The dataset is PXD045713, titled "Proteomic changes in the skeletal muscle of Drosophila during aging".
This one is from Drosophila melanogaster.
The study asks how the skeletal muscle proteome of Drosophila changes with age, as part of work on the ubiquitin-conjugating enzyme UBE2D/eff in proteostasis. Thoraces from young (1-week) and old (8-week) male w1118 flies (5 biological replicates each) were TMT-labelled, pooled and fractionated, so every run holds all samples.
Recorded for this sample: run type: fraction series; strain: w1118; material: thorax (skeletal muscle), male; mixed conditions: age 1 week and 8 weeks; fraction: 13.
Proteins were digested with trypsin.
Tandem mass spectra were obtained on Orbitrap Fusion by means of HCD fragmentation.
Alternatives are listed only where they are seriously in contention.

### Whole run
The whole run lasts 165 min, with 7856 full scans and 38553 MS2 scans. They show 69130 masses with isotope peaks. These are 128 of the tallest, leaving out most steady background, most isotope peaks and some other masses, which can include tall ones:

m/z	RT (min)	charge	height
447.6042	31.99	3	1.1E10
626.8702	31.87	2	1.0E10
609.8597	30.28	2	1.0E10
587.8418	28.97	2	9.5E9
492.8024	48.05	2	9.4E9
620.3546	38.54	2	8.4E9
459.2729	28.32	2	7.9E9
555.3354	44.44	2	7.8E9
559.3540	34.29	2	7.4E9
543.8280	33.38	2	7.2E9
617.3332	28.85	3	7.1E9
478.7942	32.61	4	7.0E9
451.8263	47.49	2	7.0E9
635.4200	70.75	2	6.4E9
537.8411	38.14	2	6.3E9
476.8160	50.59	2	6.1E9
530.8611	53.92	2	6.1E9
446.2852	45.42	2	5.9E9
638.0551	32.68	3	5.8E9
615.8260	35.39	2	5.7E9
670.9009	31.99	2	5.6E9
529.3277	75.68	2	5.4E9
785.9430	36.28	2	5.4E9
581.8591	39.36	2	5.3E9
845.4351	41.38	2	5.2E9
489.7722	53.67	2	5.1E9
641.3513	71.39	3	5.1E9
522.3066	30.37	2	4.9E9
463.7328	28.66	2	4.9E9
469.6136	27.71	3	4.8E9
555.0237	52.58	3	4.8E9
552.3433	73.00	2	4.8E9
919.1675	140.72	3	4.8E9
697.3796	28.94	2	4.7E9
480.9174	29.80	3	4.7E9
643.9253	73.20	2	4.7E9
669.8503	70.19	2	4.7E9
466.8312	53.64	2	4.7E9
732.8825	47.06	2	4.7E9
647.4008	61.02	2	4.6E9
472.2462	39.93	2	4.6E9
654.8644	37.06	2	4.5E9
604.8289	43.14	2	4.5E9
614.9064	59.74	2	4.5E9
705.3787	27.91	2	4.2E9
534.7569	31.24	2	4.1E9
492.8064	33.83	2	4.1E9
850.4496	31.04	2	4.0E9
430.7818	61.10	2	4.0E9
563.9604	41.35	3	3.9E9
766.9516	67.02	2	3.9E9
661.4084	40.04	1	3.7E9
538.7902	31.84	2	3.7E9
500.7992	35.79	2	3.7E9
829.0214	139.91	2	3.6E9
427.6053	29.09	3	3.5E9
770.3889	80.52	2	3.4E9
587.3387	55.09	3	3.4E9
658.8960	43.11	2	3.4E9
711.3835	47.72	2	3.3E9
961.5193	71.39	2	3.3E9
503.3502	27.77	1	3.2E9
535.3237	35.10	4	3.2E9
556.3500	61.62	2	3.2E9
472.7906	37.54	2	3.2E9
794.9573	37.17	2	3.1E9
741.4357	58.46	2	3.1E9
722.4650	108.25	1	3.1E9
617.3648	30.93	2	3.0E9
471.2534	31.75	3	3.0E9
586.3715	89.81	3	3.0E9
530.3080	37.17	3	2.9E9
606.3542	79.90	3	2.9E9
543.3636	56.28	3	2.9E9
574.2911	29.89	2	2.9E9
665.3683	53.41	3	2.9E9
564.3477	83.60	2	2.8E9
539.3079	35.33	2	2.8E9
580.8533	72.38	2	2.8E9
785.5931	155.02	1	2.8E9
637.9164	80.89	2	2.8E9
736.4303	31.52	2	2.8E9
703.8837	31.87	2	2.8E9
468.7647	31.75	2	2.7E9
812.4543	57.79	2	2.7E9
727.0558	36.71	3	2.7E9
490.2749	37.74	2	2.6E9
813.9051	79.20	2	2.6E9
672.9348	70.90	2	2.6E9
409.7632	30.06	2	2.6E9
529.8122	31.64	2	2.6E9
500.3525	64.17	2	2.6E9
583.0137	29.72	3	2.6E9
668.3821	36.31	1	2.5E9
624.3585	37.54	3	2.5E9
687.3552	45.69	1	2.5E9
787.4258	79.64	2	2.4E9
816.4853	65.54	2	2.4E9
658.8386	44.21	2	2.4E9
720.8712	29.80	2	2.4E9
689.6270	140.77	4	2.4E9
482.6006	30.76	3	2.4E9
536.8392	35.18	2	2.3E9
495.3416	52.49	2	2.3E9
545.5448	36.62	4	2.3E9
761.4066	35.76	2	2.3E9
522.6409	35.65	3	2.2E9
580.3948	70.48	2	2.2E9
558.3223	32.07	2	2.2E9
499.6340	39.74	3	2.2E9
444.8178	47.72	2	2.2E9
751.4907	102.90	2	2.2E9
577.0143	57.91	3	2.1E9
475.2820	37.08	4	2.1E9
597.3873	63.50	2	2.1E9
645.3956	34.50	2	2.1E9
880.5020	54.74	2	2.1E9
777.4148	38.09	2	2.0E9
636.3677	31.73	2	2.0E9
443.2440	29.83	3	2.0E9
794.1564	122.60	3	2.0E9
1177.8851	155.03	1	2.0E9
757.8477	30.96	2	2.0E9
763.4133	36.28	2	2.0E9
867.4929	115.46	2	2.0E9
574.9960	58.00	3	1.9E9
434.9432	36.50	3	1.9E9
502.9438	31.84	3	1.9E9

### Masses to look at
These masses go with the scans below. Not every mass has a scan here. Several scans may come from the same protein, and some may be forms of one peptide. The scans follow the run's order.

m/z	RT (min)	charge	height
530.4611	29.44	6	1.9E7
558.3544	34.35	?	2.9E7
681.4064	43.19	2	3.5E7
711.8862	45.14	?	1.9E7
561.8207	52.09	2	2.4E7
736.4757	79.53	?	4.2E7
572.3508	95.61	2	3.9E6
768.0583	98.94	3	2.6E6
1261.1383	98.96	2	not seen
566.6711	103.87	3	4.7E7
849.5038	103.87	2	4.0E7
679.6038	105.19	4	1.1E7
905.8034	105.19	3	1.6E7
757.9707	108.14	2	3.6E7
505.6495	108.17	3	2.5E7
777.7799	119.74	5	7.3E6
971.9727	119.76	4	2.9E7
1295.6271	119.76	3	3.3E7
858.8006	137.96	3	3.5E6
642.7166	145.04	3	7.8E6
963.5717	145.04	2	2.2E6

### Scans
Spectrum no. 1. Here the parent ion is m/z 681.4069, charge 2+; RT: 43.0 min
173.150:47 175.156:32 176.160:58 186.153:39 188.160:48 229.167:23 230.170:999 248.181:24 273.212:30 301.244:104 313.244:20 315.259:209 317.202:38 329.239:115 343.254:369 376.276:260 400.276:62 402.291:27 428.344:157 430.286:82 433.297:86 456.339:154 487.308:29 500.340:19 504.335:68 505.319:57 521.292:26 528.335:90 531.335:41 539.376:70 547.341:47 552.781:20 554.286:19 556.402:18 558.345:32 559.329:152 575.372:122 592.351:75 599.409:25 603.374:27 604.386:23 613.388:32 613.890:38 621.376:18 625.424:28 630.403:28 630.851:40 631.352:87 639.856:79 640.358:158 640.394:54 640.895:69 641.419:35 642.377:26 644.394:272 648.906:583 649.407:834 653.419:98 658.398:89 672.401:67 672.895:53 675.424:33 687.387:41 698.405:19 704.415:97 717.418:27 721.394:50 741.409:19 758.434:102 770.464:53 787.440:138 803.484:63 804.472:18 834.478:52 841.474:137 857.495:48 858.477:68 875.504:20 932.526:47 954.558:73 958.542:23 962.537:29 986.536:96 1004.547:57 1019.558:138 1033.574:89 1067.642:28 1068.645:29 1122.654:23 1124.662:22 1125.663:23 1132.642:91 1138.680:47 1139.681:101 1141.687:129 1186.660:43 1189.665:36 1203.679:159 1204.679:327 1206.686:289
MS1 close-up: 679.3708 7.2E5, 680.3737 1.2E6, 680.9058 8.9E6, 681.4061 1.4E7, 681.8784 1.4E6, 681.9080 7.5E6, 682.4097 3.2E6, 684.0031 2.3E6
Candidate: (+229.16)-LSEVEAQK(+229.16)
Conf.: near certain
Matched peaks:
tag ion	230.170
b1	343.254
y1	376.276
a1	315.259
b3	559.329
y7	1019.558
b5	787.440
y3	575.372
y4	704.415
b7	986.536
b4	658.398
b2	430.286
y2	504.335
b6	858.477
p-H2O(2+)	672.401
y5	803.484
p-NH3(2+)	672.895
y6	932.526
y4-NH3	687.387
a3	531.335
y3-NH3	558.345
y2-NH3	487.308
a4	630.403
a2	402.291
a7	958.542
Likely interfering peptide: (+229.16)-LIM(+15.99)NPNGK(+229.16) (2+), giving y2 433.297, b2 456.339, y3 547.341, b3 603.374, y4 644.394, b4 717.418, y5 758.434

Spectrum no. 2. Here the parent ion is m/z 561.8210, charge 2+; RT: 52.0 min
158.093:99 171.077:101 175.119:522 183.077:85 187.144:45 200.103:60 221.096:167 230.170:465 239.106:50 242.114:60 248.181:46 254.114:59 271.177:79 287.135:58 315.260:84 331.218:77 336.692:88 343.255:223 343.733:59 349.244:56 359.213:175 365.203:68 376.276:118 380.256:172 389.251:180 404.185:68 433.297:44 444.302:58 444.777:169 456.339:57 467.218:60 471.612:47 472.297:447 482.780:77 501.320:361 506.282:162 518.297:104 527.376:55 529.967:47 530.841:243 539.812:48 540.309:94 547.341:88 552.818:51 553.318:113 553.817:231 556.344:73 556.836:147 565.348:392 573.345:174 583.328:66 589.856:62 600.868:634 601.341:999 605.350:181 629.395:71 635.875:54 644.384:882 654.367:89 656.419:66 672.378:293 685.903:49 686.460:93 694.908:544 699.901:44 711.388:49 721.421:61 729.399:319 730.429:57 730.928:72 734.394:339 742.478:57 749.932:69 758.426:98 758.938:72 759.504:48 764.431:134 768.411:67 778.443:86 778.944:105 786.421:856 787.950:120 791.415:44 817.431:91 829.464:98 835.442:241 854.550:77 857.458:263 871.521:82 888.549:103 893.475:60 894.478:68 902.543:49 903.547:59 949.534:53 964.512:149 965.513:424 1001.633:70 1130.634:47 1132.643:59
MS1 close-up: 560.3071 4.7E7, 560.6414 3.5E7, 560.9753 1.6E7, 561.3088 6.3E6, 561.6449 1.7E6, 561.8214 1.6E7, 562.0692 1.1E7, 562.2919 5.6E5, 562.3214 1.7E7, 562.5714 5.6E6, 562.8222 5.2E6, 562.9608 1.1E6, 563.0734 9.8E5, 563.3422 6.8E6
Candidate: (+229.16)-EFVETLR
Conf.: near certain
Matched peaks:
y1	175.119
tag ion	230.170
b4	734.394
b5	835.442
b3	605.350
y3	389.251
b1	359.213
b2	506.282
y6	764.431
y4	518.297
y1-NH3	158.093
b5-H2O	817.431
y2-NH3	271.177
a1	331.218
p-H2O(2+)	552.818

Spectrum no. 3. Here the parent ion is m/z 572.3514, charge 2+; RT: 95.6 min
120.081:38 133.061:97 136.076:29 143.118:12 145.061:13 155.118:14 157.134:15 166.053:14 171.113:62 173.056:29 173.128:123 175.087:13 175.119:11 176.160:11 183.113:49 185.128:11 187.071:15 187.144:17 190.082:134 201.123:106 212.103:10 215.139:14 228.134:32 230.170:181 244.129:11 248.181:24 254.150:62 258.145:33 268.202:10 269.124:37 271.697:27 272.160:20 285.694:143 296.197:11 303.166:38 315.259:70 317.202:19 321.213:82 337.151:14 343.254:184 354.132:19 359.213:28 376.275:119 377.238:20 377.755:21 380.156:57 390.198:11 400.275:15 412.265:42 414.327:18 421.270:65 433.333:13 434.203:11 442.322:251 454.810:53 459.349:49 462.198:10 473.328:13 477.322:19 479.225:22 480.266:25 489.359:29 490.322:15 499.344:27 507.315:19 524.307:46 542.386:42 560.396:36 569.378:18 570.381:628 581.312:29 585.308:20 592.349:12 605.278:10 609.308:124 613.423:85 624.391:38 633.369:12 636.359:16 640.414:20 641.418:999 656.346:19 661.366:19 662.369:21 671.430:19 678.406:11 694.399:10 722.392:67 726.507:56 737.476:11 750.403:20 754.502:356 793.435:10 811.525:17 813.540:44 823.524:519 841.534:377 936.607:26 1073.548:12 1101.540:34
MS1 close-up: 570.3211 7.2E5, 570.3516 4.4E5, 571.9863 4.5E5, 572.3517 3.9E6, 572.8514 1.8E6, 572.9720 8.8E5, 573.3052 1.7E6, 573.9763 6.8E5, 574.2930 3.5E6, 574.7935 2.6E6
Candidate: (+229.16)-IVQALSLGGG
Conf.: near certain
Matched peaks:
b4	641.418
b3	570.381
b6-H2O	823.524
b6	841.534
b5	754.502
b2	442.322
b1	343.254
tag ion	230.170
y3	190.082
int(LS-CO)	173.128
int(LS)	201.123
y2	133.061
a4	613.423
a1	315.259
int(LG)	171.113
int(ALS-H2O)	254.150
a5	726.507
int(LS-H2O)	183.113
a6	813.540
a3	542.386
b4-NH3	624.391
y4	303.166
int(SLG)	258.145
int(VQ)	228.134
b7-H2O	936.607
int(ALS)	272.160
a2	414.327
int(AL-CO)	157.134
int(LG-CO)	143.118
y5	390.198
int(AL)	185.128
b5-NH3	737.476

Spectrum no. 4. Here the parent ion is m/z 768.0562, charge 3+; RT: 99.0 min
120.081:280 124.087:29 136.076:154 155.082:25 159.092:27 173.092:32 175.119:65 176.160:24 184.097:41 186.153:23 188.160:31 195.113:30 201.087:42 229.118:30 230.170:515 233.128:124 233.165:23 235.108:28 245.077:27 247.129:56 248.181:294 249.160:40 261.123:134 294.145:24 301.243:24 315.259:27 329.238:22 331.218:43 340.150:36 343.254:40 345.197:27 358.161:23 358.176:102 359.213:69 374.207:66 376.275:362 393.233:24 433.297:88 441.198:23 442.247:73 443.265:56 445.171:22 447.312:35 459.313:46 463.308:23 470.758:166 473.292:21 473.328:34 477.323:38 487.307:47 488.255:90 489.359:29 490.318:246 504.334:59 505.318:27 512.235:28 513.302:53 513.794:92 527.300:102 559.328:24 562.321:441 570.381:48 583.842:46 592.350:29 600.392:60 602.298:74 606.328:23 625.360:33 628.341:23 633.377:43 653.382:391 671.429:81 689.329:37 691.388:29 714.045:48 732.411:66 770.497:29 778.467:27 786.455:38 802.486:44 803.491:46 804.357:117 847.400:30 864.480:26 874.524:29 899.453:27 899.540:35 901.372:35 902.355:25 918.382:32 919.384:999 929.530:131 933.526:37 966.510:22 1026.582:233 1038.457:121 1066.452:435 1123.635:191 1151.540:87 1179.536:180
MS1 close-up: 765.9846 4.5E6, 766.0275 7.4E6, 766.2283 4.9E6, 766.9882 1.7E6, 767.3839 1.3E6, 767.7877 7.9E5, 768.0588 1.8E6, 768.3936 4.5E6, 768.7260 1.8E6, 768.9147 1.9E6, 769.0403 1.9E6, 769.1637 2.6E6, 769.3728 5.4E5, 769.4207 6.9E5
Candidate: (+229.16)-EENSDDFLPPYLYNK(+229.16)
Conf.: near certain
Matched peaks:
b6	919.384
tag ion	230.170
y7(2+)	562.321
b7	1066.452
y3	653.382
y1	376.275
imm. F	120.081
y2	490.318
y6	1026.582
y7	1123.635
b8	1179.536
imm. Y	136.076
int(PY)	261.123
y5	929.530
int(PY-CO)	233.128
a7	1038.457
b5	804.357
int(PPY)	358.176
y6(2+)	513.794
b2	488.255
a8	1151.540
b3	602.298
b1	359.213
int(PYL)	374.207
a1	331.218
b4	689.329
b6-H2O	901.372
int(PP)	195.113
y13-NH3(2+)	899.453
b6-NH3	902.355
y2-NH3	473.292

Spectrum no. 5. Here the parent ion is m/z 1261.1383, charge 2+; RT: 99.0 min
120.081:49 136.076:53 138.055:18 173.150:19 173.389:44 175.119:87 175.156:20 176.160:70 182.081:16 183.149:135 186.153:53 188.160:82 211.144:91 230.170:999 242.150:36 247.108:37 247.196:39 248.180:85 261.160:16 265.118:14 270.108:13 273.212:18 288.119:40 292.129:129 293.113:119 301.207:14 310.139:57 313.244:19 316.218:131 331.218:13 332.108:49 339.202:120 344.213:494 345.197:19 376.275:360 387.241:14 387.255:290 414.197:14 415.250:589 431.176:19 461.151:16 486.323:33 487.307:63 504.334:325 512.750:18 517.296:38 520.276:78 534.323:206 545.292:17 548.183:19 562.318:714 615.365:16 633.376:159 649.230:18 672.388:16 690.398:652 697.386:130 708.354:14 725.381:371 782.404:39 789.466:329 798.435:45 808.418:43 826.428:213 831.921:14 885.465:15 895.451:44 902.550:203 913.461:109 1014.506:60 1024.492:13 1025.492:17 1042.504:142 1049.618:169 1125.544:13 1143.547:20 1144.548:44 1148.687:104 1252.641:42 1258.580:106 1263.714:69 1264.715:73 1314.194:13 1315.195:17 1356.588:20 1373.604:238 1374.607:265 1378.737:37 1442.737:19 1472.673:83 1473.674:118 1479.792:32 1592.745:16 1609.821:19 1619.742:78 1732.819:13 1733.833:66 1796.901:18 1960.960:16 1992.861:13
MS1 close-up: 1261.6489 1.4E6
Candidate: (+229.16)-NAFYTSETDDVFLVGEQK(+229.16)
Conf.: very likely
Matched peaks:
tag ion	230.170
b3	562.318
y4	690.398
b2	415.250
b1	344.213
b4	725.381
y1	376.275
y5	789.466
y2	504.334
a2	387.255
b10 M+1	1374.607
b10	1373.604
b5	826.428
a3	534.323
y6	902.550
y7	1049.618
y3	633.376
b7	1042.504
a1	316.218
a4	697.386
b11 M+1	1473.674
b6	913.461
b9	1258.580
y8	1148.687
b11	1472.673
b12	1619.742
y9 M+1	1264.715
y9	1263.714
y2-NH3	487.307
a7	1014.506
imm. Y	136.076
imm. F	120.081
int(TDD)	332.108
a5	798.435
b6-H2O	895.451
b5-H2O	808.418
p-NH3(2+)	1252.641
int(YT-H2O)	247.108
y10	1378.737
y2-H2O	486.323
y11	1479.792
b10-NH3	1356.588
b8	1143.547
int(TDDV)	431.176
y14	1796.901
b7-H2O M+1	1025.492
b3-NH3	545.292
int(ETDD)	461.151
y3-H2O	615.365
y4-H2O	672.388
int(FL)	261.160
a6	885.465
b4-NH3	708.354
int(VGEQ)	414.197
int(YT)	265.118
b13	1732.819
b8-H2O	1125.544
b7-H2O	1024.492

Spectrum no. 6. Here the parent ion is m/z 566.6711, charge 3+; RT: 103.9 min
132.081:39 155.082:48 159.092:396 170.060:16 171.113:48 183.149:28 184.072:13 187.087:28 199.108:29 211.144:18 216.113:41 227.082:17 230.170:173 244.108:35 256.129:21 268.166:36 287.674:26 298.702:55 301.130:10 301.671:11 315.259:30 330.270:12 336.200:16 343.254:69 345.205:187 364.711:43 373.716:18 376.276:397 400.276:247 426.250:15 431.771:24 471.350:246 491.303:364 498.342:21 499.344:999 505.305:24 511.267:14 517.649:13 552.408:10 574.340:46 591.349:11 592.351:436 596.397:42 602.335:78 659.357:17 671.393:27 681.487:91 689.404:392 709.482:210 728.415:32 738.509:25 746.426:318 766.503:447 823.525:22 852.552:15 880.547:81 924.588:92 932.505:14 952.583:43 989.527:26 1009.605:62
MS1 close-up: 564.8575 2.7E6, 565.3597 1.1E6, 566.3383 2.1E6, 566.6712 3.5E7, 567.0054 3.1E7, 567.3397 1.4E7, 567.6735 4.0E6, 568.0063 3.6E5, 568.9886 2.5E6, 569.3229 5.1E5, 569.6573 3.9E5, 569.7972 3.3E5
Candidate: (+229.16)-LGVPLGWGPTDK(+229.16)
Conf.: near certain
Matched peaks:
b3	499.344
b6	766.503
y3	592.351
y1	376.276
imm. W	159.092
y4	689.404
y2	491.303
y5	746.426
b2	400.276
a3	471.350
b5	709.482
y4(2+)	345.205
tag ion	230.170
a7	924.588
a5	681.487
b1	343.254
b8	1009.605
int(GP)	155.082
int(LG)	171.113
y3-H2O	574.340
y5-H2O(2+)	364.711
b7	952.583
b4	596.397
int(GW-CO)	216.113
int(PLG)	268.166
int(GW)	244.108
y5-H2O	728.415
a1	315.259
int(PT)	199.108
int(PL-CO)	183.149
y4-H2O	671.393
y3-H2O(2+)	287.674
y7	989.527
a6	738.509
int(GPT)	256.129
int(PL)	211.144
y5(2+)	373.716
y4-H2O(2+)	336.200
int(PLGWG)	511.267
y6	932.505
int(GWG)	301.130

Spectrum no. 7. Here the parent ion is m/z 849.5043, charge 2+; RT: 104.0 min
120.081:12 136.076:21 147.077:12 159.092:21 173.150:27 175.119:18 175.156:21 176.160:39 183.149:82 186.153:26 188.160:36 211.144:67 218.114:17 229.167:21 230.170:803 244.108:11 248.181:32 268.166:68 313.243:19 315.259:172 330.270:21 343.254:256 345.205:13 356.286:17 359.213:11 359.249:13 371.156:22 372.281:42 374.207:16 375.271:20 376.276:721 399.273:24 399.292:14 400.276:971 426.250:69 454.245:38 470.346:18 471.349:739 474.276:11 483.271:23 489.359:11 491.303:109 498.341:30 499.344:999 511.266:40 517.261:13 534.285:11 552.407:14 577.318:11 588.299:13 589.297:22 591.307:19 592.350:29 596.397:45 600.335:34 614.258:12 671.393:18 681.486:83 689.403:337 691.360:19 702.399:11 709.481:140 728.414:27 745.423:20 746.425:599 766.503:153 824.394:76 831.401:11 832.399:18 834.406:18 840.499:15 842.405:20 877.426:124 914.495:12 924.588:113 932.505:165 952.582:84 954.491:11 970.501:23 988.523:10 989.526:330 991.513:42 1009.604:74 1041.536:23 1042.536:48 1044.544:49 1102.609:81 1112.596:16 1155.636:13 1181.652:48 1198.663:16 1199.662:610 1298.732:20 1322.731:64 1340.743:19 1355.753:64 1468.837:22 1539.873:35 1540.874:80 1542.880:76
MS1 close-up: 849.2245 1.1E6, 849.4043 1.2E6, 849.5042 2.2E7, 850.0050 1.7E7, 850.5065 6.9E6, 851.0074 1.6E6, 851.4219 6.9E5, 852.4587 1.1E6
Same neutral mass as scan 6, at another charge and at about the same time. The peaks in common include scan 6's b8, y1, y2, y3, y4, y5, y6 and y7.
Candidate: (+229.16)-LGVPLGWGPTDK(+229.16)
Conf.: near certain
Matched peaks:
b3	499.344
b2	400.276
tag ion	230.170
a3	471.349
y1	376.276
y9	1199.662
y5	746.425
y4	689.403
y7	989.526
b1	343.254
a1	315.259
y6	932.505
b6	766.503
b5	709.481
a7	924.588
y2	491.303
b7	952.582
a5	681.486
int(PL-CO)	183.149
y8	1102.609
b8	1009.604
int(PLG)	268.166
int(PL)	211.144
y11	1355.753
b11	1322.731
y9-H2O	1181.652
b4	596.397
a2	372.281
int(PLGWG)	511.266
int(PLGW)	454.245
y9(2+)	600.335
y3	592.350
y5-H2O	728.414
int(GPTD)	371.156
imm. W	159.092
y10	1298.732
y4-H2O	671.393
p-H2O(2+)	840.499
y1-NH3	359.249
y6-H2O	914.495
y2-NH3	474.276
int(GW)	244.108

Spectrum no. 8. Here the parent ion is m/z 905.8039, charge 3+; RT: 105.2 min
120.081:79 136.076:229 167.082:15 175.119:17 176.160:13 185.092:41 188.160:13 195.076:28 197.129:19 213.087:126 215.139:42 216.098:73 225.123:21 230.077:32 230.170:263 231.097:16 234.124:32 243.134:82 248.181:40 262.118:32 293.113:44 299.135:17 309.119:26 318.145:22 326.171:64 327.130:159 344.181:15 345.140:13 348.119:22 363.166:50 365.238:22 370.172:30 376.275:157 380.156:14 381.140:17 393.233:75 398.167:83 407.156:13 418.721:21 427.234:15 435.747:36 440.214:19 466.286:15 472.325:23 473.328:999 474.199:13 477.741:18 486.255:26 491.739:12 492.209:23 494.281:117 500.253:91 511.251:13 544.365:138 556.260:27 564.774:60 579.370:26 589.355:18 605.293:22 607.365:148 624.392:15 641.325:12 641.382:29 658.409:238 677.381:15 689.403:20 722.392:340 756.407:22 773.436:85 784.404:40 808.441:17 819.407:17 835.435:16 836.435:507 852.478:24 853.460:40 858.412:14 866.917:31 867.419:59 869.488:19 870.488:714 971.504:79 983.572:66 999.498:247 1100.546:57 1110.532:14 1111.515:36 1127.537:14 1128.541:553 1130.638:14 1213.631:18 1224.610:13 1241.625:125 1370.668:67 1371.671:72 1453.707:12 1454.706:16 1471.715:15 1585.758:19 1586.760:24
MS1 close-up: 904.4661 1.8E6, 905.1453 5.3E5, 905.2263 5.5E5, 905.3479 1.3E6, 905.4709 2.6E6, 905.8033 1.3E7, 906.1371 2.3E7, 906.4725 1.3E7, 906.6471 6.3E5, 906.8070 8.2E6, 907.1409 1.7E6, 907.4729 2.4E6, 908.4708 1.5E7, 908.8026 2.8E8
Candidate: (+229.16)-YTIDNYELETNFLPDNAPK(+229.16)
Conf.: near certain
Matched peaks:
y2	473.328
y6	870.488
b7	1128.541
b5	836.435
b4	722.392
tag ion	230.170
b6	999.498
y4	658.409
imm. Y	136.076
int(PDN)	327.130
y1	376.275
b3	607.365
y3	544.365
int(PD)	213.087
b8	1241.625
b2	494.281
y5	773.436
int(PDNA)	398.167
int(EL)	243.134
a6	971.504
imm. F	120.081
b1	393.233
int(TN)	216.098
b9 M+1	1371.671
b9	1370.668
y7	983.572
int(LPD)	326.171
a7	1100.546
int(TNF)	363.166
int(YE)	293.113
int(TI)	215.139
int(PD-CO)	185.092
y6-NH3	853.460
y6(2+)	435.747
b7-NH3	1111.515
int(NF)	262.118
int(NF-CO)	234.124
int(DN)	230.077
y4-NH3	641.382
a3	579.370
y6-H2O	852.478
b11 M+1	1586.760
int(ETNF)	492.209
a1	365.238
y5-NH3	756.407
int(EL-H2O)	225.123
int(TI-H2O)	197.129
int(LPDN)	440.214
b11	1585.758
a8	1213.631
b3-H2O	589.355
b5-NH3	819.407
a5	808.441
b10-H2O M+1	1454.706
int(ET)	231.097
a2	466.286
b10	1471.715
y6-NH3(2+)	427.234
int(LET)	344.181
y8	1130.638
b7-H2O	1110.532
int(NYE)	407.156
int(ETN)	345.140
b10-H2O	1453.707

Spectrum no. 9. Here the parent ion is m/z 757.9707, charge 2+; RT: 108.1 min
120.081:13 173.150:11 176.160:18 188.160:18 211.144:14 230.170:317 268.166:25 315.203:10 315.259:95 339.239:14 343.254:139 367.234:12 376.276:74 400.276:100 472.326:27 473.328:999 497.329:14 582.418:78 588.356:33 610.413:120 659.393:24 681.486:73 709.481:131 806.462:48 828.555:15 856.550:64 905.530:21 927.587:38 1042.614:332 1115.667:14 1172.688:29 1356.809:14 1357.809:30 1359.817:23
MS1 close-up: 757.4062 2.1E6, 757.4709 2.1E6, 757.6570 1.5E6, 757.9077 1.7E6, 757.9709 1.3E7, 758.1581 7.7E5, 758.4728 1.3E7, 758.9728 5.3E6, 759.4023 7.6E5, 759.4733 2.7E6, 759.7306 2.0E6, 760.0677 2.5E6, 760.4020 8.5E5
Candidate: (+229.16)-LGPLVFADPK(+229.16)
Conf.: near certain
Matched peaks:
y2	473.328
b8	1042.614
tag ion	230.170
b1	343.254
b5	709.481
b4	610.413
b2	400.276
a1	315.259
a4	582.418
y1	376.276
a5	681.486
b6	856.550
y5	806.462
b7	927.587
y3	588.356
y9	1172.688
int(GPL)	268.166
y4	659.393
y6	905.530
a6	828.555
b3	497.329
int(PL)	211.144
y8	1115.667
imm. F	120.081
int(GPLV)	367.234

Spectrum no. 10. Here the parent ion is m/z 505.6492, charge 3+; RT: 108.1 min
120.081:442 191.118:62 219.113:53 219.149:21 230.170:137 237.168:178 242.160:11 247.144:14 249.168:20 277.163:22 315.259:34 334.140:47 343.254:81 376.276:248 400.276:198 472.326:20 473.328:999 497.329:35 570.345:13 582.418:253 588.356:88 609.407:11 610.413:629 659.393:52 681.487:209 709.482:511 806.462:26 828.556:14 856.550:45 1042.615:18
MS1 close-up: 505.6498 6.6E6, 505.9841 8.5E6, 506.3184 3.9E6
Same neutral mass as scan 9, in a different charge state and at about the same time. The peaks in common include scan 9's b5, b6, b8, y1, y2, y3, y4 and y5.
Candidate: (+229.16)-LGPLVFADPK(+229.16)
Conf.: near certain
Matched peaks:
y2	473.328
b4	610.413
b5	709.482
imm. F	120.081
a4	582.418
y1	376.276
a5	681.487
b2	400.276
y2(2+)	237.168
tag ion	230.170
y3	588.356
b1	343.254
int(FA-CO)	191.118
int(FA)	219.113
y4	659.393
int(FAD)	334.140
b6	856.550
b3	497.329
a1	315.259
y5	806.462
int(VF-CO)	219.149
b8	1042.615
a6	828.556
int(VF)	247.144
y3-H2O	570.345

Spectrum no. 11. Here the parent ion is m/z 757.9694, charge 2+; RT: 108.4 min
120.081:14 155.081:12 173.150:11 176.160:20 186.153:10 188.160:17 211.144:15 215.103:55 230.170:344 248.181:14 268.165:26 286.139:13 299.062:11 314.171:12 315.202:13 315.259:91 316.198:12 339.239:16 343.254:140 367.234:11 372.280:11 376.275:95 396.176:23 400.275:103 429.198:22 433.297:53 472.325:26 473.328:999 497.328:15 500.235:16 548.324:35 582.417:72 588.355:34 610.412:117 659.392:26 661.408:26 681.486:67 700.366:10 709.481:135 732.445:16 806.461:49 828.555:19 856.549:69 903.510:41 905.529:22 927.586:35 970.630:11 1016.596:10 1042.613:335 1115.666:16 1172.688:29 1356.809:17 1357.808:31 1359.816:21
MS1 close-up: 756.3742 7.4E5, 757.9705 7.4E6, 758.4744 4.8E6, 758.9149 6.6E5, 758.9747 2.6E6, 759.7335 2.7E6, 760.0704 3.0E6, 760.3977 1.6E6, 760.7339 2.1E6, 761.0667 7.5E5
Same neutral mass as scan 10, in a different charge state and at about the same time. The peaks in common include scan 10's b5, b6, b8, y1, y2, y3, y4 and y5.
Candidate: (+229.16)-LGPLVFADPK(+229.16)
Conf.: near certain
Matched peaks:
y2	473.328
tag ion	230.170
b8	1042.613
b1	343.254
b5	709.481
b4	610.412
b2	400.275
y1	376.275
a1	315.259
a4	582.417
b6	856.549
a5	681.486
y5	806.461
b7	927.586
y3	588.355
y9	1172.688
int(GPL)	268.165
y4	659.392
y6	905.529
a6	828.555
y8	1115.666
int(PL)	211.144
b3	497.328
imm. F	120.081
int(GP)	155.081
int(GPLV)	367.234
a2	372.280

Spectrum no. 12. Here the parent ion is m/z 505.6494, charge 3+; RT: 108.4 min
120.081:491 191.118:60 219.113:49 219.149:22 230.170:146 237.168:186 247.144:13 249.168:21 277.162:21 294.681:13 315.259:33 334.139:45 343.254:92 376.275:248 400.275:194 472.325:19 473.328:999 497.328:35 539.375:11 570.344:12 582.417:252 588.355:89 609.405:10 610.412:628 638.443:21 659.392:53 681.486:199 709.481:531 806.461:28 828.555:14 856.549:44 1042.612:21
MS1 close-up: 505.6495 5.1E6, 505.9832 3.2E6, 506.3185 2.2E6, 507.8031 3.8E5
Same neutral mass as scan 9, in a different charge state and at about the same time. Shared peaks include that scan's b5, b6, b8, y1, y2, y3, y4 and y5.
Candidate: (+229.16)-LGPLVFADPK(+229.16)
Conf.: near certain
Matched peaks:
y2	473.328
b4	610.412
b5	709.481
imm. F	120.081
a4	582.417
y1	376.275
a5	681.486
b2	400.275
y2(2+)	237.168
tag ion	230.170
b1	343.254
y3	588.355
int(FA-CO)	191.118
y4	659.392
int(FA)	219.113
int(FAD)	334.139
b6	856.549
b3	497.328
a1	315.259
y5	806.461
int(VF-CO)	219.149
b8	1042.612
a6	828.555
y3(2+)	294.681
int(VF)	247.144
y3-H2O	570.344

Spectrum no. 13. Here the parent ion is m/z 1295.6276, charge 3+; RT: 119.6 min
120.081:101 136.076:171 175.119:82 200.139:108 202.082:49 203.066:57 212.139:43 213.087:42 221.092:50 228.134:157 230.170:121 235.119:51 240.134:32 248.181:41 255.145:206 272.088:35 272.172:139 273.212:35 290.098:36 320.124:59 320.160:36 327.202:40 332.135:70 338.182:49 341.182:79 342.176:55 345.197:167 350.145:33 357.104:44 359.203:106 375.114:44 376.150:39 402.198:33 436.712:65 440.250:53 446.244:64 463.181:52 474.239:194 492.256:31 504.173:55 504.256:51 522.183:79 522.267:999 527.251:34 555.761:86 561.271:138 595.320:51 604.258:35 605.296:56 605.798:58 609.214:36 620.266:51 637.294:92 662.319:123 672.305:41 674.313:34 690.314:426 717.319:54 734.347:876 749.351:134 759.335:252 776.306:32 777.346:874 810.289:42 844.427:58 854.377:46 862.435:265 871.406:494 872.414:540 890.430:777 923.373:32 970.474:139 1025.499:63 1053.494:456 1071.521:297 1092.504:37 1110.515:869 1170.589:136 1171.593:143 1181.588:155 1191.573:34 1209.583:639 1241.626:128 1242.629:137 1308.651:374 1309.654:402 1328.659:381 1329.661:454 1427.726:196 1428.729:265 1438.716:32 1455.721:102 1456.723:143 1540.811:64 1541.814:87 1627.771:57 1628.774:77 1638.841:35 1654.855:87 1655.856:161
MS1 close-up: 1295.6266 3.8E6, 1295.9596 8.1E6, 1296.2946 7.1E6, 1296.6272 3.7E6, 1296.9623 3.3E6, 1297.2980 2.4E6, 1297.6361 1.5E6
Candidate: (+229.16)-DESESIYGVVFGDSDSSNINLVSAVTVHPDYSPR
Conf.: near certain
Matched peaks:
y4	522.267
y6	734.347
b5	777.346
b8	1110.515
b6	890.430
b9	1209.583
b6-H2O	872.414
y7	871.406
b7	1053.494
y12 M+1	1329.661
b4	690.314
b10 M+1	1309.654
y12	1328.659
b10	1308.651
y9	1071.521
a6	862.435
y13 M+1	1428.729
b5-H2O	759.335
y2-NH3	255.145
y13	1427.726
b2	474.239
imm. Y	136.076
b1	345.197
y15 M+1	1655.856
int(NI)	228.134
a9	1181.588
b11 M+1	1456.723
y10 M+1	1171.593
y8	970.474
y2	272.172
b3	561.271
y11 M+1	1242.629
y10	1170.589
a5	749.351
y11	1241.626
a4	662.319
tag ion	230.170
int(NI-CO)	200.139
y3	359.203
b11	1455.721
imm. F	120.081
y5	637.294
y15	1654.855
y14 M+1	1541.814
y1	175.119
b13 M+1	1628.774
a2	446.244
y14	1540.811
a7	1025.499
int(FGD)	320.124
int(DS)	203.066
b13	1627.771
y3-NH3	342.176
y6-NH3	717.319
int(PDYS)	463.181
y4-H2O	504.256
int(HP)	235.119
y5-NH3	620.266
int(YG)	221.092
int(TVH)	338.182
int(SN)	202.082
y7-NH3	854.377
int(GDSD)	375.114
int(PD)	213.087
b4-H2O	672.305
int(NLV)	327.202
int(PDY)	376.150
b8-H2O	1092.504
int(SDS)	290.098
int(YGV)	320.160
int(SDS-H2O)	272.088
b9-H2O	1191.573
int(HPD)	350.145
int(SSNI)	402.198

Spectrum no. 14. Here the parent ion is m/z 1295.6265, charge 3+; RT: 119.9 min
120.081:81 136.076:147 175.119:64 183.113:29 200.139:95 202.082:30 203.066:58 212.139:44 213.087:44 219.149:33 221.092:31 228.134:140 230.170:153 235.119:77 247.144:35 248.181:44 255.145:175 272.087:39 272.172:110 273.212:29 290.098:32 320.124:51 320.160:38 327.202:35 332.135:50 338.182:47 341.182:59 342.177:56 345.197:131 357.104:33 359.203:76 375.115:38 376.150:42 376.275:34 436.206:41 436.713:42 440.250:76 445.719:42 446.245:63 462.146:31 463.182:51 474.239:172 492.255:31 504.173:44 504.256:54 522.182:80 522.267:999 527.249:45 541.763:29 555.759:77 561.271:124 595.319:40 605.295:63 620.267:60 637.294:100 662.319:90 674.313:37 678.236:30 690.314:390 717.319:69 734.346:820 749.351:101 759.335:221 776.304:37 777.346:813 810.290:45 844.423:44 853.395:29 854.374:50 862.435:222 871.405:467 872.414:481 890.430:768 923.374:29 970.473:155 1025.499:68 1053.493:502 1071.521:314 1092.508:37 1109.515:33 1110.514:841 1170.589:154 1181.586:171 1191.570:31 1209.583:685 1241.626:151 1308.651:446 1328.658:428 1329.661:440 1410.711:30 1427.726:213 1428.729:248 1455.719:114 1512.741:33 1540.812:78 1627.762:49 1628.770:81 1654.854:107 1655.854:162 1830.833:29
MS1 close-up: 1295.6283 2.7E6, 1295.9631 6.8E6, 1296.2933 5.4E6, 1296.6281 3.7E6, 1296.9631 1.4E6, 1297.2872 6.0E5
Same precursor as scan 13 and at about the same time. Shared peaks include that scan's y8, y9, y10, y11, y12, y13, y14 and y15.
Candidate: (+229.16)-DESESIYGVVFGDSDSSNINLVSAVTVHPDYSPR
Conf.: near certain
Matched peaks:
y4	522.267
b8	1110.514
y6	734.346
b5	777.346
b6	890.430
b9	1209.583
b7	1053.493
b6-H2O	872.414
y7	871.405
b10	1308.651
y12 M+1	1329.661
y12	1328.658
b4	690.314
y9	1071.521
y13 M+1	1428.729
a6	862.435
b5-H2O	759.335
y13	1427.726
y2-NH3	255.145
b2	474.239
a9	1181.586
y15 M+1	1655.854
y8	970.473
y10	1170.589
tag ion	230.170
y11	1241.626
imm. Y	136.076
int(NI)	228.134
b1	345.197
b3	561.271
b11	1455.719
y2	272.172
y15	1654.854
a5	749.351
y5	637.294
int(NI-CO)	200.139
a4	662.319
imm. F	120.081
b13 M+1	1628.770
y14	1540.812
int(HP)	235.119
y3	359.203
y6-NH3	717.319
a7	1025.499
y1	175.119
a2	446.245
y5-NH3	620.267
int(DS)	203.066
y3-NH3	342.177
y4-H2O	504.256
int(FGD)	320.124
int(PDYS)	463.182
y7-NH3	854.374
b13	1627.762
int(TVH)	338.182
int(PD)	213.087
int(PDY)	376.150
y7(2+)	436.206
int(SDS-H2O)	272.087
int(GDSD)	375.115
int(YGV)	320.160
b8-H2O	1092.508
int(VF)	247.144
int(NLV)	327.202
b12	1512.741
int(VF-CO)	219.149
int(SDS)	290.098
int(YG)	221.092
b9-H2O	1191.570
y13-NH3	1410.711
int(SN)	202.082
y7-H2O	853.395

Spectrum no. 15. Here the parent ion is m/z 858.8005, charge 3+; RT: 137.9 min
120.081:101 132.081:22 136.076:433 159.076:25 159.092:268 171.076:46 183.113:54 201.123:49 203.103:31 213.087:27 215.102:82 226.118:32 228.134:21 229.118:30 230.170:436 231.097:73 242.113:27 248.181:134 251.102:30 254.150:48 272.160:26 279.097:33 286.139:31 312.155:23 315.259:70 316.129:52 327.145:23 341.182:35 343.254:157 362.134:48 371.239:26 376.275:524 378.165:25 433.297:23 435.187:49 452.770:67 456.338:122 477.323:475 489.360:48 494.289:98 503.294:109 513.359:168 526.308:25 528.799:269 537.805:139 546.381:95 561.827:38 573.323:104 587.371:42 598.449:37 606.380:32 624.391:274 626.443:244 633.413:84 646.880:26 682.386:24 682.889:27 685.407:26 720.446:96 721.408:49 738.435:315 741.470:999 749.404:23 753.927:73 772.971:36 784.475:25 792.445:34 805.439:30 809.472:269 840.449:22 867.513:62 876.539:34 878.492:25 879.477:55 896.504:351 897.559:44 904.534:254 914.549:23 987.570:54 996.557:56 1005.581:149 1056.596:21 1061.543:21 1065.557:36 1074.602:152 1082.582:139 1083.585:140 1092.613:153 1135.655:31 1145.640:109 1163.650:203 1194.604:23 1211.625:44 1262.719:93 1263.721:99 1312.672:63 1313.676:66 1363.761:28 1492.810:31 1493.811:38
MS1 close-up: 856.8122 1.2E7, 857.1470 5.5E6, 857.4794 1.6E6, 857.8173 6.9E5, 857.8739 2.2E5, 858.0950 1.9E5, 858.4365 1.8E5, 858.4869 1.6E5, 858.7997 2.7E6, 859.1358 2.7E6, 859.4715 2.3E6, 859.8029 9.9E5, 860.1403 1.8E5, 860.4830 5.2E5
Candidate: (+229.16)-ILGIDYTSAVTEWSANFTK(+229.16)
Conf.: near certain
Matched peaks:
b5	741.470
y1	376.275
y2	477.323
tag ion	230.170
imm. Y	136.076
y6	896.504
y4	738.435
y3	624.391
y5	809.472
imm. W	159.092
b6	904.534
b4	626.443
b9	1163.650
b3	513.359
b1	343.254
b8	1092.613
b8-H2O	1074.602
b7	1005.581
y7 M+1	1083.585
y7	1082.582
b2	456.338
b9-H2O	1145.640
imm. F	120.081
b10 M+1	1263.721
b10	1262.719
int(TE)	231.097
a1	315.259
y9 M+1	1313.676
y9	1312.672
y6-NH3	879.477
b7-H2O	987.570
int(VT-H2O)	183.113
int(EW)	316.129
y4-NH3	721.408
int(VT)	201.123
int(AVT-H2O)	254.150
y8	1211.625
b12 M+1	1493.811
a4	598.449
y7-NH3	1065.557
y5-NH3	792.445
a6	876.539
int(DY)	279.097
y3-H2O	606.380
int(TE-CO)	203.103
a9	1135.655
b12	1492.810
int(GID)	286.139
int(ID)	229.118
int(DY-CO)	251.102
b11	1363.761
int(TE-H2O)	213.087
int(AVT)	272.160
int(SA)	159.076
y6-H2O	878.492
y8-NH3	1194.604

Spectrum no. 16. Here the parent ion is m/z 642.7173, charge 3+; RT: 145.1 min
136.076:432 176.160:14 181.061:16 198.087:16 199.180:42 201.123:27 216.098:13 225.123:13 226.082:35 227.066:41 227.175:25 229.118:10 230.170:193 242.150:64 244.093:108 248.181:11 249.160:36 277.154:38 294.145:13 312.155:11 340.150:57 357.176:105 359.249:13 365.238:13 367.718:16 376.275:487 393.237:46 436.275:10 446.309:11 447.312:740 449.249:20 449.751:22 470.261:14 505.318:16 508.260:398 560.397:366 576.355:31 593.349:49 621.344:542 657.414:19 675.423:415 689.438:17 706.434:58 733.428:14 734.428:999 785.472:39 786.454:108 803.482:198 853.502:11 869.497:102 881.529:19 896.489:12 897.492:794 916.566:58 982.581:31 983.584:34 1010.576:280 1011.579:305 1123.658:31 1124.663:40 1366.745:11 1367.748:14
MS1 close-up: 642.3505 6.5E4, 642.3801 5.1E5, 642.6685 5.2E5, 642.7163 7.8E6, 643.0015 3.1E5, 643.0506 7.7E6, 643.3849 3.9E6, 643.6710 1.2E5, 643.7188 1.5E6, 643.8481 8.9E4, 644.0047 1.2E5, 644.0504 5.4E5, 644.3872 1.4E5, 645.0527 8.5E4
Candidate: (+229.16)-YDIIYLLQDLAK(+229.16)
Conf.: near certain
Matched peaks:
b4	734.428
b5	897.492
y2	447.312
b3	621.344
y1	376.275
imm. Y	136.076
y4	675.423
b2	508.260
y3	560.397
b6 M+1	1011.579
b6	1010.576
y5	803.482
tag ion	230.170
int(QD)	244.093
y5-NH3	786.454
int(LQD)	357.176
a5	869.497
int(LQ)	242.150
y6	916.566
a4	706.434
a3	593.349
b1	393.237
int(II-CO)	199.180
b7 M+1	1124.663
y5-H2O	785.472
int(IY)	277.154
int(IY-CO)	249.160
a6 M+1	983.584
b7	1123.658
a6	982.581
int(DI-CO)	201.123
int(II)	227.175
y4-H2O	657.414
b9 M+1	1367.748
int(LLQD)	470.261
a1	365.238
y1-NH3	359.249
int(QD-CO)	216.098
b9	1366.745
int(DI)	229.118

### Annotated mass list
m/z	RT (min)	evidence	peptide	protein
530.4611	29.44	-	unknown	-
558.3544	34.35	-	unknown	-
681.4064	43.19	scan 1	(+229.16)-LSEVEAQK(+229.16)	Bifunctional coenzyme A synthase (Q29QT3)
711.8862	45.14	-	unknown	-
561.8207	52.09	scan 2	(+229.16)-EFVETLR	LD21810p (Q9VJ64)
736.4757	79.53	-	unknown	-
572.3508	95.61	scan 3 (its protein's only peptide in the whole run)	(+229.16)-IVQALSLGGG	Frq1 (rests on one peptide)
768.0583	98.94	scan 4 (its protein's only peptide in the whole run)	(+229.16)-EENSDDFLPPYLYNK(+229.16)	Nepl9 (rests on one peptide)
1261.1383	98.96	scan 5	(+229.16)-NAFYTSETDDVFLVGEQK(+229.16)	LD21810p (Q9VJ64)
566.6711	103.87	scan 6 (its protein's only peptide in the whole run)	(+229.16)-LGVPLGWGPTDK(+229.16)	Acer (rests on one peptide)
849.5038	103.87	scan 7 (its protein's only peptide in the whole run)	(+229.16)-LGVPLGWGPTDK(+229.16)	Acer (rests on one peptide)
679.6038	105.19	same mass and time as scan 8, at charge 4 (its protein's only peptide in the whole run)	(+229.16)-YTIDNYELETNFLPDNAPK(+229.16)	CheA7a-RA (rests on one peptide)
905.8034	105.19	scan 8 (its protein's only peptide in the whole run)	(+229.16)-YTIDNYELETNFLPDNAPK(+229.16)	CheA7a-RA (rests on one peptide)
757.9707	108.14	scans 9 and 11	(+229.16)-LGPLVFADPK(+229.16)	Bifunctional coenzyme A synthase (Q29QT3)
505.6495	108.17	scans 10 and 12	(+229.16)-LGPLVFADPK(+229.16)	Bifunctional coenzyme A synthase (Q29QT3)
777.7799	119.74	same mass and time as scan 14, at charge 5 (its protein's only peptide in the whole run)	(+229.16)-DESESIYGVVFGDSDSSNINLVSAVTVHPDYSPR	TA01584p (A9UNE3) (rests on one peptide)
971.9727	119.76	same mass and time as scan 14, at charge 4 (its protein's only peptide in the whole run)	(+229.16)-DESESIYGVVFGDSDSSNINLVSAVTVHPDYSPR	TA01584p (A9UNE3) (rests on one peptide)
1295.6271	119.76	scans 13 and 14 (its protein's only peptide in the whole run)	(+229.16)-DESESIYGVVFGDSDSSNINLVSAVTVHPDYSPR	TA01584p (A9UNE3) (rests on one peptide)
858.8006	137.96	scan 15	(+229.16)-ILGIDYTSAVTEWSANFTK(+229.16)	LD21810p (Q9VJ64)
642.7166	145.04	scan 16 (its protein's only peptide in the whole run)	(+229.16)-YDIIYLLQDLAK(+229.16)	SD03973p (Q7K490) (rests on one peptide)
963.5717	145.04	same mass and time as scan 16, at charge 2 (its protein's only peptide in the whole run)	(+229.16)-YDIIYLLQDLAK(+229.16)	SD03973p (Q7K490) (rests on one peptide)

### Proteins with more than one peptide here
- Scans 1, 9, 10, 11 and 12: 2 peptides of Bifunctional coenzyme A synthase (Q29QT3). These scans cover residues 390-399 and 472-479 of its 529 residues.
- Scans 2, 5 and 15: 3 peptides of LD21810p (Dmel\CG10383, Q9VJ64). These scans cover residues 387-404, 454-460 and 522-540 of its 784 residues.